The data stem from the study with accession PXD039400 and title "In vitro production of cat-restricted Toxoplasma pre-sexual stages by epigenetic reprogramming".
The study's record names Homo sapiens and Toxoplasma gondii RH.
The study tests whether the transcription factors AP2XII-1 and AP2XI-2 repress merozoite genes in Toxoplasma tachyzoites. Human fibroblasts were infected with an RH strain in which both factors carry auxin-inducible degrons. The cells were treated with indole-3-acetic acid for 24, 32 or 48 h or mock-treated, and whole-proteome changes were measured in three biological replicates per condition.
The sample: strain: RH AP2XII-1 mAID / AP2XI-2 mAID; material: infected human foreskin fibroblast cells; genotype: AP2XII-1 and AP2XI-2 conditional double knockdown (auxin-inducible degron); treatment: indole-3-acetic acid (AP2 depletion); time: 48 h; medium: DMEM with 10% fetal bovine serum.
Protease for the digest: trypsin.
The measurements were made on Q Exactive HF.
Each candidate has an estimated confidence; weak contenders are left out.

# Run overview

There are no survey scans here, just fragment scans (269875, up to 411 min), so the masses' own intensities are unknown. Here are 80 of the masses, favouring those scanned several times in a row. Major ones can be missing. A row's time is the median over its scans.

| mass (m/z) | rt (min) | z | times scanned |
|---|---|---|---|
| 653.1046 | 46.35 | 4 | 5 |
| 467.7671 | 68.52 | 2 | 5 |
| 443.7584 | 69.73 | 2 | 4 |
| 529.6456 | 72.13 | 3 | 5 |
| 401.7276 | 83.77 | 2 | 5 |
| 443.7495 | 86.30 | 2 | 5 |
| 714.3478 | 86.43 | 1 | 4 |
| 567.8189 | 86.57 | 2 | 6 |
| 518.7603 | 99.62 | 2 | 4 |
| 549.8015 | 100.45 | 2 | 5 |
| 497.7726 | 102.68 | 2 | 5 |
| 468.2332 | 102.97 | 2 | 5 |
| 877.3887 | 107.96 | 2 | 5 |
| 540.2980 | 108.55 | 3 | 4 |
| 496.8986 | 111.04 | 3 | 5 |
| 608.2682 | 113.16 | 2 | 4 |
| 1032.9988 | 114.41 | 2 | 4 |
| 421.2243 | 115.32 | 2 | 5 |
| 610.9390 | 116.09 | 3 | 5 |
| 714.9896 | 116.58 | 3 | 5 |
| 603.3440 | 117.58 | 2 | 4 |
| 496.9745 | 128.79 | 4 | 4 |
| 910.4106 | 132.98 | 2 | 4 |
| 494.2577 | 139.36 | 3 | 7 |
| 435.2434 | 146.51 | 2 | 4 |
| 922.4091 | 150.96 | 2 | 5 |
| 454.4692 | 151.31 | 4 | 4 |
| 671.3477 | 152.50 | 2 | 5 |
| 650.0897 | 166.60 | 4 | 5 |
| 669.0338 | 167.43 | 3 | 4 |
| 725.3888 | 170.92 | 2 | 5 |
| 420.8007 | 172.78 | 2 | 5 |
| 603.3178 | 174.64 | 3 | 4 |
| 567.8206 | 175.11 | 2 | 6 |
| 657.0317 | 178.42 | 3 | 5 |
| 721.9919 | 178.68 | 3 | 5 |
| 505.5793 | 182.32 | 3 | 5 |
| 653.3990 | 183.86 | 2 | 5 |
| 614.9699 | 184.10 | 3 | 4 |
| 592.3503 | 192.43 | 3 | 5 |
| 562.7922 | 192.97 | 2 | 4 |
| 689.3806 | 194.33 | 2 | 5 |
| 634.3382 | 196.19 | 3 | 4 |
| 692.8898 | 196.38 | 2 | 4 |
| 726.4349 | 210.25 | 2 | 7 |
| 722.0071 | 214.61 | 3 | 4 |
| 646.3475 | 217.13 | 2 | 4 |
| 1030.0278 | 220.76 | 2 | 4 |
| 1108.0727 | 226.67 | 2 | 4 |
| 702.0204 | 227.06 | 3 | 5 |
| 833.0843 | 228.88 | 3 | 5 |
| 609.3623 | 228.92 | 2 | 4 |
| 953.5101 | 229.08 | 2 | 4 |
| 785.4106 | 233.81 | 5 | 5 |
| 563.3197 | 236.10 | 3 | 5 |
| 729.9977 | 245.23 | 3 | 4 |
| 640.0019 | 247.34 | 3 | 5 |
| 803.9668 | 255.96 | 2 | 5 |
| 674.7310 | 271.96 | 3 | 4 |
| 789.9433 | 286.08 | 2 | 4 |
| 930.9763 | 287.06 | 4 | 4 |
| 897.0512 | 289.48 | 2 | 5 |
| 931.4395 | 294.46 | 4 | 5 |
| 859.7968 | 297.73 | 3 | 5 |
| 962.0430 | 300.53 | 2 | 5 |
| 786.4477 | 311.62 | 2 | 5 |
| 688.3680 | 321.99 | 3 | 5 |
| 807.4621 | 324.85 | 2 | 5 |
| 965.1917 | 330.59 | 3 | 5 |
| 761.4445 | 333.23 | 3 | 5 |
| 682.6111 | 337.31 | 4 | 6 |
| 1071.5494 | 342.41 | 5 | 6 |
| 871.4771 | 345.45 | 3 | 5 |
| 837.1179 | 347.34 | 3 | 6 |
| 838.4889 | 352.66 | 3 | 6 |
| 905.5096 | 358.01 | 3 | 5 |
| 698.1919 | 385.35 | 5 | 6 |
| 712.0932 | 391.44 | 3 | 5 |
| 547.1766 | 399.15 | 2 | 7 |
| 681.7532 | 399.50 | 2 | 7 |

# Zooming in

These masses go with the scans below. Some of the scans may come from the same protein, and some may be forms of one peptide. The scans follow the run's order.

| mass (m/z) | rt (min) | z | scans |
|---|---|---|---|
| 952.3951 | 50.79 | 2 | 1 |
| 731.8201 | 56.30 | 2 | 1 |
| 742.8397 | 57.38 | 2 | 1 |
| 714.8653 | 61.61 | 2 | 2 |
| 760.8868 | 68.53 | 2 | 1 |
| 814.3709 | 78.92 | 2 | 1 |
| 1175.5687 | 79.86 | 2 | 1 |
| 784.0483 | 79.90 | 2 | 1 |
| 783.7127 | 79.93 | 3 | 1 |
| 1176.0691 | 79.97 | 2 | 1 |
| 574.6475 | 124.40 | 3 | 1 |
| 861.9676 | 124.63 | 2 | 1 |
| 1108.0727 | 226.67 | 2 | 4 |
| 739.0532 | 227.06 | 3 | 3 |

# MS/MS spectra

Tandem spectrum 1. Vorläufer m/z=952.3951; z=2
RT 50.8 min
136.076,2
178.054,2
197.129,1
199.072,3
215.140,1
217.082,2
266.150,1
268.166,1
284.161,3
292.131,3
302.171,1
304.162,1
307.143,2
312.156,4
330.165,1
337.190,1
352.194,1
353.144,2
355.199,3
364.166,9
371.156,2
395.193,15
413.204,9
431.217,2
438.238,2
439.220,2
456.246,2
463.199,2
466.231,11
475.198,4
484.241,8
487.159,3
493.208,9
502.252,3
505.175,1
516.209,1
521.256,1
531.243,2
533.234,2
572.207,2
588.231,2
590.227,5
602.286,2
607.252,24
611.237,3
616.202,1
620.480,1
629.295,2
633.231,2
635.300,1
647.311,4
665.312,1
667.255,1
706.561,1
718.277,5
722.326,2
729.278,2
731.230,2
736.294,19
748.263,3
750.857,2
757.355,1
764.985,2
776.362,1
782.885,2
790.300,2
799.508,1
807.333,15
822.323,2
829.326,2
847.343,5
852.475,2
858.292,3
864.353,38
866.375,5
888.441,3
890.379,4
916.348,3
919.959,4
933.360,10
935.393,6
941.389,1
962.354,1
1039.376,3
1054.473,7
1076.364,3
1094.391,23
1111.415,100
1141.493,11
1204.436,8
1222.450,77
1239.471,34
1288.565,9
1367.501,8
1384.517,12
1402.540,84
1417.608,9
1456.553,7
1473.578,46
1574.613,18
First choice: ESLTAYQC[Carbamidomethyl]SGAENEGC[Carbamidomethyl]K 0.99
Fragment assignments: 136.076 is Imm-Y, 197.129 is LT-H2O internal, 199.072 is b2-H2O, 215.140 is LT internal, 217.082 is b2, 292.131 is YQ internal, 302.171 is a3, 307.143 is y2, 312.156 is b3-H2O, 330.165 is b3, 364.166 is y3, 413.204 is b4-H2O, 431.217 is b4, 475.198 is y4-H2O, 484.241 is b5-H2O, 493.208 is y4, 502.252 is b5, 590.227 is y5-NH3, 607.252 is y5, 611.237 is y11-H2O++, 647.311 is b6-H2O, 665.312 is b6, 718.277 is y6-H2O, 736.294 is y6, 790.300 is y7-NH3, 807.333 is y7, 864.353 is y8, 935.393 is b8-H2O, 1094.391 is y10-NH3, 1111.415 is y10, 1222.450 is y11-NH3, 1239.471 is y11, 1384.517 is y12-H2O, 1402.540 is y12, 1456.553 is y13-NH3, 1473.578 is y13, 1574.613 is y14

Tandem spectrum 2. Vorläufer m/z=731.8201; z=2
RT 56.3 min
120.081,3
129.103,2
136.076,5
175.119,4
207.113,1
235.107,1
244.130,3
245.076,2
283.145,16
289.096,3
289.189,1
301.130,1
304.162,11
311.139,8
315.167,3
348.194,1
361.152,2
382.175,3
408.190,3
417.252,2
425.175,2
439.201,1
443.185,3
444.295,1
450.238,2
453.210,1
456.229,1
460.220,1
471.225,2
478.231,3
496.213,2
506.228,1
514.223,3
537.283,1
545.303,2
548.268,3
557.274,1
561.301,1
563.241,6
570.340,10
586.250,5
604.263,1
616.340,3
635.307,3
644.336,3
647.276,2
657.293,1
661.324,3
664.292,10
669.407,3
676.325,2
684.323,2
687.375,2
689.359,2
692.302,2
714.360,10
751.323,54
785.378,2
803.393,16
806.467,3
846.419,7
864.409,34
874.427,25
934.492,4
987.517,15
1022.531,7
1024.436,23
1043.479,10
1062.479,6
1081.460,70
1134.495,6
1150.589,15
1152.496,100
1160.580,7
First choice: FYAGC[Carbamidomethyl]ISTGSDER 0.99
Fragment assignments: 120.081 is Imm-F, 136.076 is Imm-Y, 175.119 is y1, 207.113 is YA-CO internal, 235.107 is YA internal, 245.076 is DE internal, 283.145 is a2, 289.096 is AGC[Carbamidomethyl] internal, 304.162 is y2, 311.139 is b2, 361.152 is C[Carbamidomethyl]IS internal, 382.175 is b3, 439.201 is b4, 506.228 is y4, 563.241 is y5, 664.292 is y6, 751.323 is y7, 864.409 is y8, 1024.436 is y9, 1081.460 is y10, 1134.495 is y11-H2O, 1152.496 is y11

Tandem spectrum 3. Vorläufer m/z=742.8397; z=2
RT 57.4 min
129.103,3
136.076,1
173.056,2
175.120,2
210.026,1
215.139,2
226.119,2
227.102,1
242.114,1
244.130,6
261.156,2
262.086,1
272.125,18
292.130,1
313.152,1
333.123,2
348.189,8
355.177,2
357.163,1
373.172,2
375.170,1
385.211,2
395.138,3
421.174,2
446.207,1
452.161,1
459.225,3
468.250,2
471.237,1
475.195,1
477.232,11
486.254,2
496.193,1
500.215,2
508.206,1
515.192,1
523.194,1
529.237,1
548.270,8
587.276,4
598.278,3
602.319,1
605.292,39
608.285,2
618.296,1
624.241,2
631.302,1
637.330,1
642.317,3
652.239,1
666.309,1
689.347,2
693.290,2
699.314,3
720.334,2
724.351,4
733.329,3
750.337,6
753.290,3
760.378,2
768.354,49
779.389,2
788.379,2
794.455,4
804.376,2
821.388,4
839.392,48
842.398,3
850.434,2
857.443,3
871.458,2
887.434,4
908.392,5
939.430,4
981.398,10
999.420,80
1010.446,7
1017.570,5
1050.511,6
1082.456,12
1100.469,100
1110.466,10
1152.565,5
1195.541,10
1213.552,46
First choice: DGVLTC[Carbamidomethyl]AYGAESNK 0.99
Fragment assignments: 129.103 is y1-H2O, 136.076 is Imm-Y, 173.056 is b2, 215.139 is LT internal, 244.130 is a3, 261.156 is y2, 262.086 is TC[Carbamidomethyl] internal, 272.125 is b3, 292.130 is AYG internal, 333.123 is TC[Carbamidomethyl]A internal, 348.189 is y3, 357.163 is LTC[Carbamidomethyl]-H2O internal, 375.170 is LTC[Carbamidomethyl] internal, 385.211 is b4, 395.138 is C[Carbamidomethyl]AY internal, 421.174 is YGAE internal, 446.207 is LTC[Carbamidomethyl]A internal, 452.161 is C[Carbamidomethyl]AYG internal, 459.225 is y4-H2O, 468.250 is b5-H2O, 477.232 is y4, 486.254 is b5, 500.215 is y9++, 548.270 is y5, 587.276 is y6-H2O, 598.278 is y11-H2O++, 605.292 is y6, 699.314 is b7-H2O, 750.337 is y7-H2O, 768.354 is y7, 821.388 is y8-H2O, 839.392 is y8, 999.420 is y9, 1082.456 is y10-H2O, 1100.469 is y10, 1195.541 is y11-H2O, 1213.552 is y11

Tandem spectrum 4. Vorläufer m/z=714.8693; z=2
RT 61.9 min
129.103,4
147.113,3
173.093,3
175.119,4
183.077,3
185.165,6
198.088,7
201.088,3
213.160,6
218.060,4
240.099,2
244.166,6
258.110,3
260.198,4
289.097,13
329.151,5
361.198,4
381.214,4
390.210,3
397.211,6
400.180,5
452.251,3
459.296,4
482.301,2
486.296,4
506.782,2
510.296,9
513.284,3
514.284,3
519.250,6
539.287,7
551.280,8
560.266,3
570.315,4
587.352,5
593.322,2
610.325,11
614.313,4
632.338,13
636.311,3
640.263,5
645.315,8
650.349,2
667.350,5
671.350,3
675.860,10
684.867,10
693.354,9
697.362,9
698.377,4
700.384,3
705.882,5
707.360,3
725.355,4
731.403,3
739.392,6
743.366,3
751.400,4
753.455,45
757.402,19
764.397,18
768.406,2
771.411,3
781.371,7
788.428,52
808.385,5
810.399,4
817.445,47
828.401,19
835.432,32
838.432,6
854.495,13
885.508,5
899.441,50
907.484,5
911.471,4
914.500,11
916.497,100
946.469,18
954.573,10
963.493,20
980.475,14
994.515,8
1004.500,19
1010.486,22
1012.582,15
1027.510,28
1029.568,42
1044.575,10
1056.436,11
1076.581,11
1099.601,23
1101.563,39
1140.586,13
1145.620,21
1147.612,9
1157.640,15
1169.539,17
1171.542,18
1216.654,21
First choice: EAESGTTPAVELPK 0.90
Fragment assignments: 129.103 is y1-H2O, 147.113 is y1, 173.093 is a2, 183.077 is b2-H2O, 201.088 is b2, 244.166 is y2, 486.296 is y4, 506.782 is y10++, 650.349 is y13++, 753.455 is y7, 854.495 is y8, 1012.582 is y10, 1099.601 is y11
Another precursor seems to contribute: VLATQVTEQAQLK/2 at m/z 714.91, with 213.160 is b2, 260.198 is y2, 459.296 is y4, 587.352 is y5, 817.445 is y7, 1044.575 is y9, 1145.620 is y10, 1216.654 is y11

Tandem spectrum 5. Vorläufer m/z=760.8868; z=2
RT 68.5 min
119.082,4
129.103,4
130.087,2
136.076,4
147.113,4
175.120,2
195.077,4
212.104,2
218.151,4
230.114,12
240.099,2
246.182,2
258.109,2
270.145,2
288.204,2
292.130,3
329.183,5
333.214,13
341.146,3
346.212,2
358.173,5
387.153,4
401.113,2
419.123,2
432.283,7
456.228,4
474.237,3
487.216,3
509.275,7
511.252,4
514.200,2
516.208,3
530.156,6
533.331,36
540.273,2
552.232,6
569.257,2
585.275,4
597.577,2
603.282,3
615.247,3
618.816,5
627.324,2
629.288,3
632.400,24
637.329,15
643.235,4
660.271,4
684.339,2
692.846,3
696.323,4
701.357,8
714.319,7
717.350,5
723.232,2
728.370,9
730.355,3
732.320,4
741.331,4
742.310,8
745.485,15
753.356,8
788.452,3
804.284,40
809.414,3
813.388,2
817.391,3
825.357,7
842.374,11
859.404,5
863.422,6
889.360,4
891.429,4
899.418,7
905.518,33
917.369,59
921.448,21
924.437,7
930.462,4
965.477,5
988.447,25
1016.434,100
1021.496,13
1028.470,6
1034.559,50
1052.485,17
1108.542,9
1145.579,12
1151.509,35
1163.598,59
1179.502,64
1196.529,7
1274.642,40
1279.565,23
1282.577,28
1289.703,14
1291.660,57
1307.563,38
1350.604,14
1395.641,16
First choice: TQQEEC[Carbamidomethyl]LVTVSVK 0.99
Fragment assignments: 129.103 is y1-H2O, 130.087 is y1-NH3, 147.113 is y1, 212.104 is b2-H2O, 230.114 is b2, 246.182 is y2, 333.214 is y3, 341.146 is b3-NH3, 358.173 is b3, 387.153 is QEE internal, 401.113 is EEC[Carbamidomethyl]-H2O internal, 419.123 is EEC[Carbamidomethyl] internal, 432.283 is y4, 474.237 is C[Carbamidomethyl]LVT internal, 487.216 is b4, 509.275 is y9-NH3++, 533.331 is y5, 632.400 is y6, 637.329 is y11-H2O++, 701.357 is y12-H2O++, 745.485 is y7, 905.518 is y8, 988.447 is b8, 1034.559 is y9, 1163.598 is y10, 1274.642 is y11-NH3, 1291.660 is y11

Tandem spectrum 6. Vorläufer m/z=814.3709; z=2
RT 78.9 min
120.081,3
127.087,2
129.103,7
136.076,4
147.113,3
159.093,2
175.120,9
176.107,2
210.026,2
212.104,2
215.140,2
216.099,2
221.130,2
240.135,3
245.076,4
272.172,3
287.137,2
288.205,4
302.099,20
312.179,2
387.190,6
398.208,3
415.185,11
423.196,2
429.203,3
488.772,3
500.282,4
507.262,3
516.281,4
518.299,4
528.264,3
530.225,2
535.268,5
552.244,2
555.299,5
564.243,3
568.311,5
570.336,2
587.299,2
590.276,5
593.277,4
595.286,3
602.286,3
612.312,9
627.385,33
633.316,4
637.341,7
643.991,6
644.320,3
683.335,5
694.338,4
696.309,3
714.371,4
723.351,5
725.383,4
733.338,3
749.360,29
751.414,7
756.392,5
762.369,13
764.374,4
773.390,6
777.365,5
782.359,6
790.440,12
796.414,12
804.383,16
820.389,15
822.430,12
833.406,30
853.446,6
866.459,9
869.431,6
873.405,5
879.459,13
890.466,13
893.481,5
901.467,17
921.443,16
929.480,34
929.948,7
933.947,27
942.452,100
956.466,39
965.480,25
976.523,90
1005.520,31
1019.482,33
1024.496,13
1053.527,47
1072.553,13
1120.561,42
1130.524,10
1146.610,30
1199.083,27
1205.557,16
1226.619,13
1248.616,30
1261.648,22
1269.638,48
First choice: FTSSWWAEDEKNK 0.90
Fragment assignments: 120.081 is Imm-F, 129.103 is y1-H2O, 147.113 is y1, 159.093 is Imm-W, 221.130 is a2, 500.282 is y4-H2O, 518.299 is y4, 633.316 is y5, 762.369 is y6, 833.406 is y7, 1019.482 is y8, 1205.557 is y9

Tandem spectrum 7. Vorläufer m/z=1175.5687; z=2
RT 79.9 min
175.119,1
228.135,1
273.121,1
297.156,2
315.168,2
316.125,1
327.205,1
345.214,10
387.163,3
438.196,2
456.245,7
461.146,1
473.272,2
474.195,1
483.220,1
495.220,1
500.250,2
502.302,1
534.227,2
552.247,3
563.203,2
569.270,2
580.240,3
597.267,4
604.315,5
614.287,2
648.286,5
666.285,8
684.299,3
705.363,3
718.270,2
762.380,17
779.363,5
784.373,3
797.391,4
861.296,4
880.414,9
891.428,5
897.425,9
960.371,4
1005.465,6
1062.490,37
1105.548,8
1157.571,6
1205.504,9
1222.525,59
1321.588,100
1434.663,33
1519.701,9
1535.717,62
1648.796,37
First choice: LNSANNSLTIVC[Carbamidomethyl]GNEGTMQPTK picked at isotope +1 0.99
Fragment assignments: 228.135 is b2, 273.121 is NSA internal, 297.156 is b3-H2O, 315.168 is b3, 316.125 is NNS internal, 327.205 is y3-H2O, 345.214 is y3, 387.163 is NSAN internal, 456.245 is y4-NH3, 461.146 is C[Carbamidomethyl]GNE internal, 473.272 is y4, 483.220 is b5-NH3, 500.250 is b5, 597.267 is b6-NH3, 604.315 is y5, 614.287 is b6, 684.299 is b7-NH3, 705.363 is y6, 762.380 is y7, 797.391 is b8-NH3, 891.428 is y8, 897.425 is b9-H2O, 1005.465 is y9, 1062.490 is y10, 1205.504 is y11-NH3, 1222.525 is y11, 1321.588 is y12, 1434.663 is y13, 1535.717 is y14, 1648.796 is y15

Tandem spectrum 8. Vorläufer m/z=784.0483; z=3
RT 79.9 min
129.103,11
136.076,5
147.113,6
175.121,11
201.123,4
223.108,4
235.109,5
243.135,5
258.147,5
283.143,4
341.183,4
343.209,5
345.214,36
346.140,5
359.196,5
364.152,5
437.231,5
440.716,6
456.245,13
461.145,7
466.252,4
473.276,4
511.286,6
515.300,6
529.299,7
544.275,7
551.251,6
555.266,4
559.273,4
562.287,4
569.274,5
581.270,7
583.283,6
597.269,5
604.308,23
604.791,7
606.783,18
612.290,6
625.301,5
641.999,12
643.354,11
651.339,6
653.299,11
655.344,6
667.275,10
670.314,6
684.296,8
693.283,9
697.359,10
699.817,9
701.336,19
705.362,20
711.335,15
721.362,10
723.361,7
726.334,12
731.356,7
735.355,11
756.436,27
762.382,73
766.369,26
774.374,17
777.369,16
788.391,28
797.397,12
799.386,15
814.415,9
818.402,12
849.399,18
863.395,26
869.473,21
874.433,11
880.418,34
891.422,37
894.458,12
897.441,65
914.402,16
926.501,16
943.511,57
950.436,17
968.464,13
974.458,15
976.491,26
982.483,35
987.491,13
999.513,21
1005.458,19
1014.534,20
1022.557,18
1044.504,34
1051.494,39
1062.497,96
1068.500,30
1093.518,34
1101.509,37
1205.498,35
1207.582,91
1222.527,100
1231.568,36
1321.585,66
First choice: LNSANNSLTIVC[Carbamidomethyl]GNEGTMQPTK picked at isotope +1 0.99
Fragment assignments: 129.103 is y1-H2O, 147.113 is y1, 345.214 is y3, 456.245 is y4-NH3, 461.145 is C[Carbamidomethyl]GNE internal, 473.276 is y4, 597.269 is b6-NH3, 604.308 is y5, 684.296 is b7-NH3, 705.362 is y6, 762.382 is y7, 814.415 is b8, 891.422 is y8, 897.441 is b9-H2O, 982.483 is y18++, 1005.458 is y9, 1062.497 is y10, 1205.498 is y11-NH3, 1222.527 is y11, 1321.585 is y12

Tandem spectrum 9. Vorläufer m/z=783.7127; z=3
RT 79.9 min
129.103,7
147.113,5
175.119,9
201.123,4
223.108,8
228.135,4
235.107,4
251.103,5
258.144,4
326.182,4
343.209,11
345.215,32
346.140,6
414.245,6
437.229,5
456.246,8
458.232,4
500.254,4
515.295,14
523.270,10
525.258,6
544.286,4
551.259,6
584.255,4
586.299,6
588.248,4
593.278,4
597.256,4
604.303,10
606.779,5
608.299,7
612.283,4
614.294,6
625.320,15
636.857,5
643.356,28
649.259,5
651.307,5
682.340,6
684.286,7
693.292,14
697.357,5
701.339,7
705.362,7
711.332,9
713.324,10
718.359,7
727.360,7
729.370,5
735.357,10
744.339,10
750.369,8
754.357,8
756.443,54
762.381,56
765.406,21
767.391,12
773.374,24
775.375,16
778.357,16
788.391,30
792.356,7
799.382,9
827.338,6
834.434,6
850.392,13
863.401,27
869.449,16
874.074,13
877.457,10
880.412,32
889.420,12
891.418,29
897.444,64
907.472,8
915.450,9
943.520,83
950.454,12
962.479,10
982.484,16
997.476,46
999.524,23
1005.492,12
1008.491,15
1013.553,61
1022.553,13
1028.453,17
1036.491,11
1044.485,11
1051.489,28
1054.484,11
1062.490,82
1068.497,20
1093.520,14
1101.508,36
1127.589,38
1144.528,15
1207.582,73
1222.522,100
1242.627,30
First choice: LNSANNSLTIVC[Carbamidomethyl]GNEGTMQPTK 0.99
Fragment assignments: 129.103 is y1-H2O, 147.113 is y1, 228.135 is b2, 345.215 is y3, 456.246 is y4-NH3, 500.254 is b5, 586.299 is y5-H2O, 597.256 is b6-NH3, 604.303 is y5, 614.294 is b6, 684.286 is b7-NH3, 705.362 is y6, 762.381 is y7, 891.418 is y8, 897.444 is b9-H2O, 915.450 is b9, 1044.485 is y10-H2O, 1062.490 is y10, 1127.589 is b11, 1222.522 is y11

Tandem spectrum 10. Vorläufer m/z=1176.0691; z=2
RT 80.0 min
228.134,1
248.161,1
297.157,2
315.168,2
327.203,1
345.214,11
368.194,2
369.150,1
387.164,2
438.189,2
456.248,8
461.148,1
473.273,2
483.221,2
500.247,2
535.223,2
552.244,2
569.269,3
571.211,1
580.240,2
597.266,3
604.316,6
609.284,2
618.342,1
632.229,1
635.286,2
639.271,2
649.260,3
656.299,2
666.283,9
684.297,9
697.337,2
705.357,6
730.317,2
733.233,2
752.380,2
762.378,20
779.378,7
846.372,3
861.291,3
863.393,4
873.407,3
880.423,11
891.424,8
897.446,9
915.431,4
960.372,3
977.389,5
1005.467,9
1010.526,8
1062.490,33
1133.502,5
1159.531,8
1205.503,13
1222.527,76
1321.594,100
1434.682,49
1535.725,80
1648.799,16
First choice: LNSANNSLTIVC[Carbamidomethyl]GNEGTMQPTK picked at isotope +2 0.99
Fragment assignments: 228.134 is b2, 248.161 is y2, 297.157 is b3-H2O, 315.168 is b3, 327.203 is y3-H2O, 345.214 is y3, 368.194 is b4-H2O, 387.164 is NSAN internal, 456.248 is y4-NH3, 461.148 is C[Carbamidomethyl]GNE internal, 473.273 is y4, 483.221 is b5-NH3, 500.247 is b5, 597.266 is b6-NH3, 604.316 is y5, 684.297 is b7-NH3, 705.357 is y6, 762.378 is y7, 873.407 is y8-H2O, 891.424 is y8, 897.446 is b9-H2O, 1005.467 is y9, 1010.526 is b10-H2O, 1062.490 is y10, 1205.503 is y11-NH3, 1222.527 is y11, 1321.594 is y12, 1434.682 is y13, 1535.725 is y14, 1648.799 is y15

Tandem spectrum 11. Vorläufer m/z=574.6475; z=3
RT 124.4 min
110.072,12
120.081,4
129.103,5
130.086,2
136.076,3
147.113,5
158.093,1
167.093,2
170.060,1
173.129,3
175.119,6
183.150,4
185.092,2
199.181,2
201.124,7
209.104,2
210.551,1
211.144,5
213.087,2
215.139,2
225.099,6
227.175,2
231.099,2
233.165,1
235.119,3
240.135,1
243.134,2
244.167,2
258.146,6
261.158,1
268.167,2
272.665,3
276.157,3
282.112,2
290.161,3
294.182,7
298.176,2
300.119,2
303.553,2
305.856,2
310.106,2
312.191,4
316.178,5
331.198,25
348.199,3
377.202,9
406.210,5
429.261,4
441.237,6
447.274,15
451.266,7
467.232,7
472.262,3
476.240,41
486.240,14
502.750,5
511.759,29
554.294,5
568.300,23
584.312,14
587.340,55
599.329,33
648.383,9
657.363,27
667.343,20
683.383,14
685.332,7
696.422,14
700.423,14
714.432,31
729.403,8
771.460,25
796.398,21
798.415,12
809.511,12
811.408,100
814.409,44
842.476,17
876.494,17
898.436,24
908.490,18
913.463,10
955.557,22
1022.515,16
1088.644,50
First choice: HSLLFSEHALPLTEK 0.99
Fragment assignments: 110.072 is Imm-H, 120.081 is Imm-F, 129.103 is y1-H2O, 130.086 is y1-NH3, 147.113 is y1, 225.099 is b2, 258.146 is y2-H2O, 276.157 is y2, 294.182 is PLT-H2O internal, 312.191 is PLT internal, 377.202 is y3, 441.237 is PLTE internal, 451.266 is b4, 467.232 is b8-H2O++, 476.240 is b8++, 502.750 is b9-H2O++, 511.759 is b9++, 554.294 is y10-NH3++, 568.300 is b10++, 587.340 is y5, 700.423 is y6, 771.460 is y7, 796.398 is b7-H2O, 814.409 is b7, 1022.515 is b9

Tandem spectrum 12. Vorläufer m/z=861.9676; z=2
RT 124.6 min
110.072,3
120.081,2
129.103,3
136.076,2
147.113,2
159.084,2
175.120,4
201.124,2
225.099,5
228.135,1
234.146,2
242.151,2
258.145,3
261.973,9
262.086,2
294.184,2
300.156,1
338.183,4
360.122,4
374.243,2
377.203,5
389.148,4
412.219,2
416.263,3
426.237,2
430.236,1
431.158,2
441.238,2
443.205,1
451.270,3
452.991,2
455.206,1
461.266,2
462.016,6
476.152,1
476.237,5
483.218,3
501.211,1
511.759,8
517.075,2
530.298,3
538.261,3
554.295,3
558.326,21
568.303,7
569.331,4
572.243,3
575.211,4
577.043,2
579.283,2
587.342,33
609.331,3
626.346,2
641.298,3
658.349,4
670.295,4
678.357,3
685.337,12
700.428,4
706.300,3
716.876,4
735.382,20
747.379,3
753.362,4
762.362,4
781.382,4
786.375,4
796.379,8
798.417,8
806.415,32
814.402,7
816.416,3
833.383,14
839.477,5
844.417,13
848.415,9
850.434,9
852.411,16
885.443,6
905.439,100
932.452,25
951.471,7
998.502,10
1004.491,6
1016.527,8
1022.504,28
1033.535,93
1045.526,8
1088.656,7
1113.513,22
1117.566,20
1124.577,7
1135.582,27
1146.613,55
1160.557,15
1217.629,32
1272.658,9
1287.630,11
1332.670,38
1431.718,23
First choice: HSLLFSEHALPLTEK picked at isotope +1 0.99
Fragment assignments: 110.072 is Imm-H, 120.081 is Imm-F, 129.103 is y1-H2O, 147.113 is y1, 225.099 is b2, 258.145 is y2-H2O, 338.183 is b3, 374.243 is LLF internal, 377.203 is y3, 441.238 is PLTE internal, 451.270 is b4, 476.237 is b8++, 501.211 is FSEH internal, 511.759 is b9++, 554.295 is y10-NH3++, 568.303 is b10++, 569.331 is y5-H2O, 587.342 is y5, 700.428 is y6, 814.402 is b7, 951.471 is b8, 1004.491 is b9-H2O, 1022.504 is b9, 1117.566 is b10-H2O, 1124.577 is y10, 1135.582 is b10

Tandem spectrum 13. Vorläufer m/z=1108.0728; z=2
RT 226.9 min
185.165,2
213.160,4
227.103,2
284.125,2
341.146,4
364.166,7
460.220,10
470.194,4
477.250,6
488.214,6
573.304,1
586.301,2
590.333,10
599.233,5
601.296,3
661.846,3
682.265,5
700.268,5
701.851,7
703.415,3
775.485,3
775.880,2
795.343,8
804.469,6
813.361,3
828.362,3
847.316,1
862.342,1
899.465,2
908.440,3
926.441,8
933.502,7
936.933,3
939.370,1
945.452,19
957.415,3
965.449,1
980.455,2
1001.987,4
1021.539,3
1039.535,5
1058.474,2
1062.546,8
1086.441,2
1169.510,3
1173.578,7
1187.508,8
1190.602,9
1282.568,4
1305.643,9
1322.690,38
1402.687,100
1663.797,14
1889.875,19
First choice: LVIPEGGFPDQEETILLGC[Carbamidomethyl]K 0.99
Fragment assignments: 185.165 is a2, 213.160 is b2, 227.103 is PE internal, 284.125 is PEG internal, 341.146 is PDQ internal, 364.166 is y3, 460.220 is y4-NH3, 477.250 is y4, 488.214 is FPDQ internal, 573.304 is y5-NH3, 590.333 is y5, 599.233 is PDQEE internal, 701.851 is y12++, 703.415 is y6, 804.469 is y7, 933.502 is y8, 936.933 is y17-NH3++, 945.452 is y17++, 1001.987 is y18++, 1062.546 is y9, 1173.578 is y10-NH3, 1190.602 is y10, 1305.643 is y11, 1402.687 is y12, 1663.797 is y15, 1889.875 is y17

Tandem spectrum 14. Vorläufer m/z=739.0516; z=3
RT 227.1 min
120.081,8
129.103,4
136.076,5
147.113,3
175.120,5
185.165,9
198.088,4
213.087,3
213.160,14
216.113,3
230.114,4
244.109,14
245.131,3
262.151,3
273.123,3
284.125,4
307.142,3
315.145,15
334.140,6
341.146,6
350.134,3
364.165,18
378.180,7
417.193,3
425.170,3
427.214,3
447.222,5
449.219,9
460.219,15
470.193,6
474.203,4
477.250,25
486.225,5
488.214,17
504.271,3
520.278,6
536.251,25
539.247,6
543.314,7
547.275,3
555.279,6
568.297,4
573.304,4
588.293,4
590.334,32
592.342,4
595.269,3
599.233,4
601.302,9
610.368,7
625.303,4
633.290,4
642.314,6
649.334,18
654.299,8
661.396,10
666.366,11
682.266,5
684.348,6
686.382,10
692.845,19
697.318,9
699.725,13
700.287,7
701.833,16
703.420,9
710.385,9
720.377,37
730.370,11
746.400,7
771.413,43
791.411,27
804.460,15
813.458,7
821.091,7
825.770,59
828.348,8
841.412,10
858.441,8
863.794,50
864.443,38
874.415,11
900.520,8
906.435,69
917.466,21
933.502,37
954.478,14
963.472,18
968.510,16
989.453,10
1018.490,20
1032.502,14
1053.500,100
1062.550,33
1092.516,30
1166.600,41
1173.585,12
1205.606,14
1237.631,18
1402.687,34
The same neutral mass as scan 13, at another charge and at about the same time. Recurring here: that scan's y3, y4, y5, y6, y7, y8, y9 and y12.
First choice: LVIPEGGFPDQEETILLGC[Carbamidomethyl]K 0.99
Fragment assignments: 120.081 is Imm-F, 129.103 is y1-H2O, 147.113 is y1, 185.165 is a2, 213.160 is b2, 284.125 is PEG internal, 307.142 is y2, 341.146 is PDQ internal, 364.165 is y3, 460.219 is y4-NH3, 477.250 is y4, 488.214 is FPDQ internal, 573.304 is y5-NH3, 590.334 is y5, 599.233 is PDQEE internal, 686.382 is y6-NH3, 692.845 is y12-H2O++, 703.420 is y6, 804.460 is y7, 813.458 is b8, 933.502 is y8, 1062.550 is y9, 1173.585 is y10-NH3, 1402.687 is y12

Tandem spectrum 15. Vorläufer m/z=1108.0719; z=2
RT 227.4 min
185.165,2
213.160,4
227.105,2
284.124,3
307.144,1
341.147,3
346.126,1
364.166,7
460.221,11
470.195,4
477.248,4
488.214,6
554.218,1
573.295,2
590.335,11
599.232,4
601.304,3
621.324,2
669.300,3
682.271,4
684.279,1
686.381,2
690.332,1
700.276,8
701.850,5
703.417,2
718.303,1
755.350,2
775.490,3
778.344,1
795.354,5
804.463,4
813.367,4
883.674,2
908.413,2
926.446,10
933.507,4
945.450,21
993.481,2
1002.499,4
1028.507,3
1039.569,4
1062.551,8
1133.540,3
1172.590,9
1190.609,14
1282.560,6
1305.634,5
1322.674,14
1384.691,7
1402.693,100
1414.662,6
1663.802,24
The same precursor as scan 13. Recurring here: that scan's y8, y9, y10, y11, y12, y12++, y15 and y17++.
First choice: LVIPEGGFPDQEETILLGC[Carbamidomethyl]K 0.99
Fragment assignments: 185.165 is a2, 213.160 is b2, 227.105 is PE internal, 284.124 is PEG internal, 307.144 is y2, 341.147 is PDQ internal, 364.166 is y3, 460.221 is y4-NH3, 477.248 is y4, 488.214 is FPDQ internal, 590.335 is y5, 599.232 is PDQEE internal, 700.276 is PDQEET internal, 701.850 is y12++, 703.417 is y6, 804.463 is y7, 933.507 is y8, 945.450 is y17++, 993.481 is y18-NH3++, 1062.551 is y9, 1172.590 is y10-H2O, 1190.609 is y10, 1305.634 is y11, 1384.691 is y12-H2O, 1402.693 is y12, 1663.802 is y15

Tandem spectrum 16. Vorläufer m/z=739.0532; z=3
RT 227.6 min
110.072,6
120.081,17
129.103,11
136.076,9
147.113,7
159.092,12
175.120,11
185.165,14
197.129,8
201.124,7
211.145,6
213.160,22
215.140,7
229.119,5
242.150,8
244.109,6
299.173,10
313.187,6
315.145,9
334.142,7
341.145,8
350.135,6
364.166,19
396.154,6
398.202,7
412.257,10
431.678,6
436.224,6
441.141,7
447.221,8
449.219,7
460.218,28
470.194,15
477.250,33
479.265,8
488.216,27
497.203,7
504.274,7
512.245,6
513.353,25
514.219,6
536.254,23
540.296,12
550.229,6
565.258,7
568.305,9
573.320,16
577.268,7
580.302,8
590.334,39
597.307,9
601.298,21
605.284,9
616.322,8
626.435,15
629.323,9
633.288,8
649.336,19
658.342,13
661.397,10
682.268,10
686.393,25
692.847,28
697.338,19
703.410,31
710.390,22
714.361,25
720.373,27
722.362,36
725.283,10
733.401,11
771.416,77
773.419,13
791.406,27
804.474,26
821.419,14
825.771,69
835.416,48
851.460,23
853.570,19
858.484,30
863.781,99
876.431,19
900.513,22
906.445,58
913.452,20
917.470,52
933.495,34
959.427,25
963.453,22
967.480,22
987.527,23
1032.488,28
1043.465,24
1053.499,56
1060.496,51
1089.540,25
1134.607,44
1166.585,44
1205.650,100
Same precursor as scan 14. Shared peaks include that scan's b2, y1, y3, y4 and y5.
First choice: LVIPEGGFPDQEETILLGC[Carbamidomethyl]K 0.90
Fragment assignments: 120.081 is Imm-F, 129.103 is y1-H2O, 147.113 is y1, 185.165 is a2, 213.160 is b2, 364.166 is y3, 460.218 is y4-NH3, 477.250 is y4, 590.334 is y5, 686.393 is y6-NH3, 692.847 is y12-H2O++

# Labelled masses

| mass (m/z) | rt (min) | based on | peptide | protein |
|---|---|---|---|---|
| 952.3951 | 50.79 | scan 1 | ESLTAYQC[Carbamidomethyl]SGAENEGC[Carbamidomethyl]K | SRS36B (A0A0F7V5S9) |
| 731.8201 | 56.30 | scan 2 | FYAGC[Carbamidomethyl]ISTGSDER | SRS36B (A0A0F7V5S9) |
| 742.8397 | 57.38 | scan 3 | DGVLTC[Carbamidomethyl]AYGAESNK | SRS36B (A0A0F7V5S9) |
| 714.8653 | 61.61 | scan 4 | EAESGTTPAVELPK | SRS36B (A0A0F7V5S9) |
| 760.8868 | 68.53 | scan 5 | TQQEEC[Carbamidomethyl]LVTVSVK | SRS36B (A0A0F7V5S9) |
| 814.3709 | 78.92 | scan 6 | FTSSWWAEDEKNK | SRS36B (A0A0F7V5S9) |
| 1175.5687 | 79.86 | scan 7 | LNSANNSLTIVC[Carbamidomethyl]GNEGTMQPTK picked at isotope +1 | SRS36B (A0A0F7V5S9) |
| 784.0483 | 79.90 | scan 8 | LNSANNSLTIVC[Carbamidomethyl]GNEGTMQPTK picked at isotope +1 | SRS36B (A0A0F7V5S9) |
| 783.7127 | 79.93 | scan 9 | LNSANNSLTIVC[Carbamidomethyl]GNEGTMQPTK | SRS36B (A0A0F7V5S9) |
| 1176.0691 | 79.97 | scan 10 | LNSANNSLTIVC[Carbamidomethyl]GNEGTMQPTK picked at isotope +2 | SRS36B (A0A0F7V5S9) |
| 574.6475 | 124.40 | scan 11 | HSLLFSEHALPLTEK | SRS36B (A0A0F7V5S9) |
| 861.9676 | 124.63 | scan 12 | HSLLFSEHALPLTEK picked at isotope +1 | SRS36B (A0A0F7V5S9) |
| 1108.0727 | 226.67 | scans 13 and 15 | LVIPEGGFPDQEETILLGC[Carbamidomethyl]K | SRS36B (A0A0F7V5S9) |
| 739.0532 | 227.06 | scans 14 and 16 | LVIPEGGFPDQEETILLGC[Carbamidomethyl]K | SRS36B (A0A0F7V5S9) |

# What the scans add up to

- Scans 1, 2, 3, 4, 5, 6, 7, 8, 9, 10, 11, 12, 13, 14, 15 and 16: 9 peptides of SRS36B (BN1205_085460, A0A0F7V5S9, Toxoplasma gondii). These scans cover residues 148-162, 164-189, 197-210, 217-255, 266-278, 283-302 and 311-324 of its 362 residues.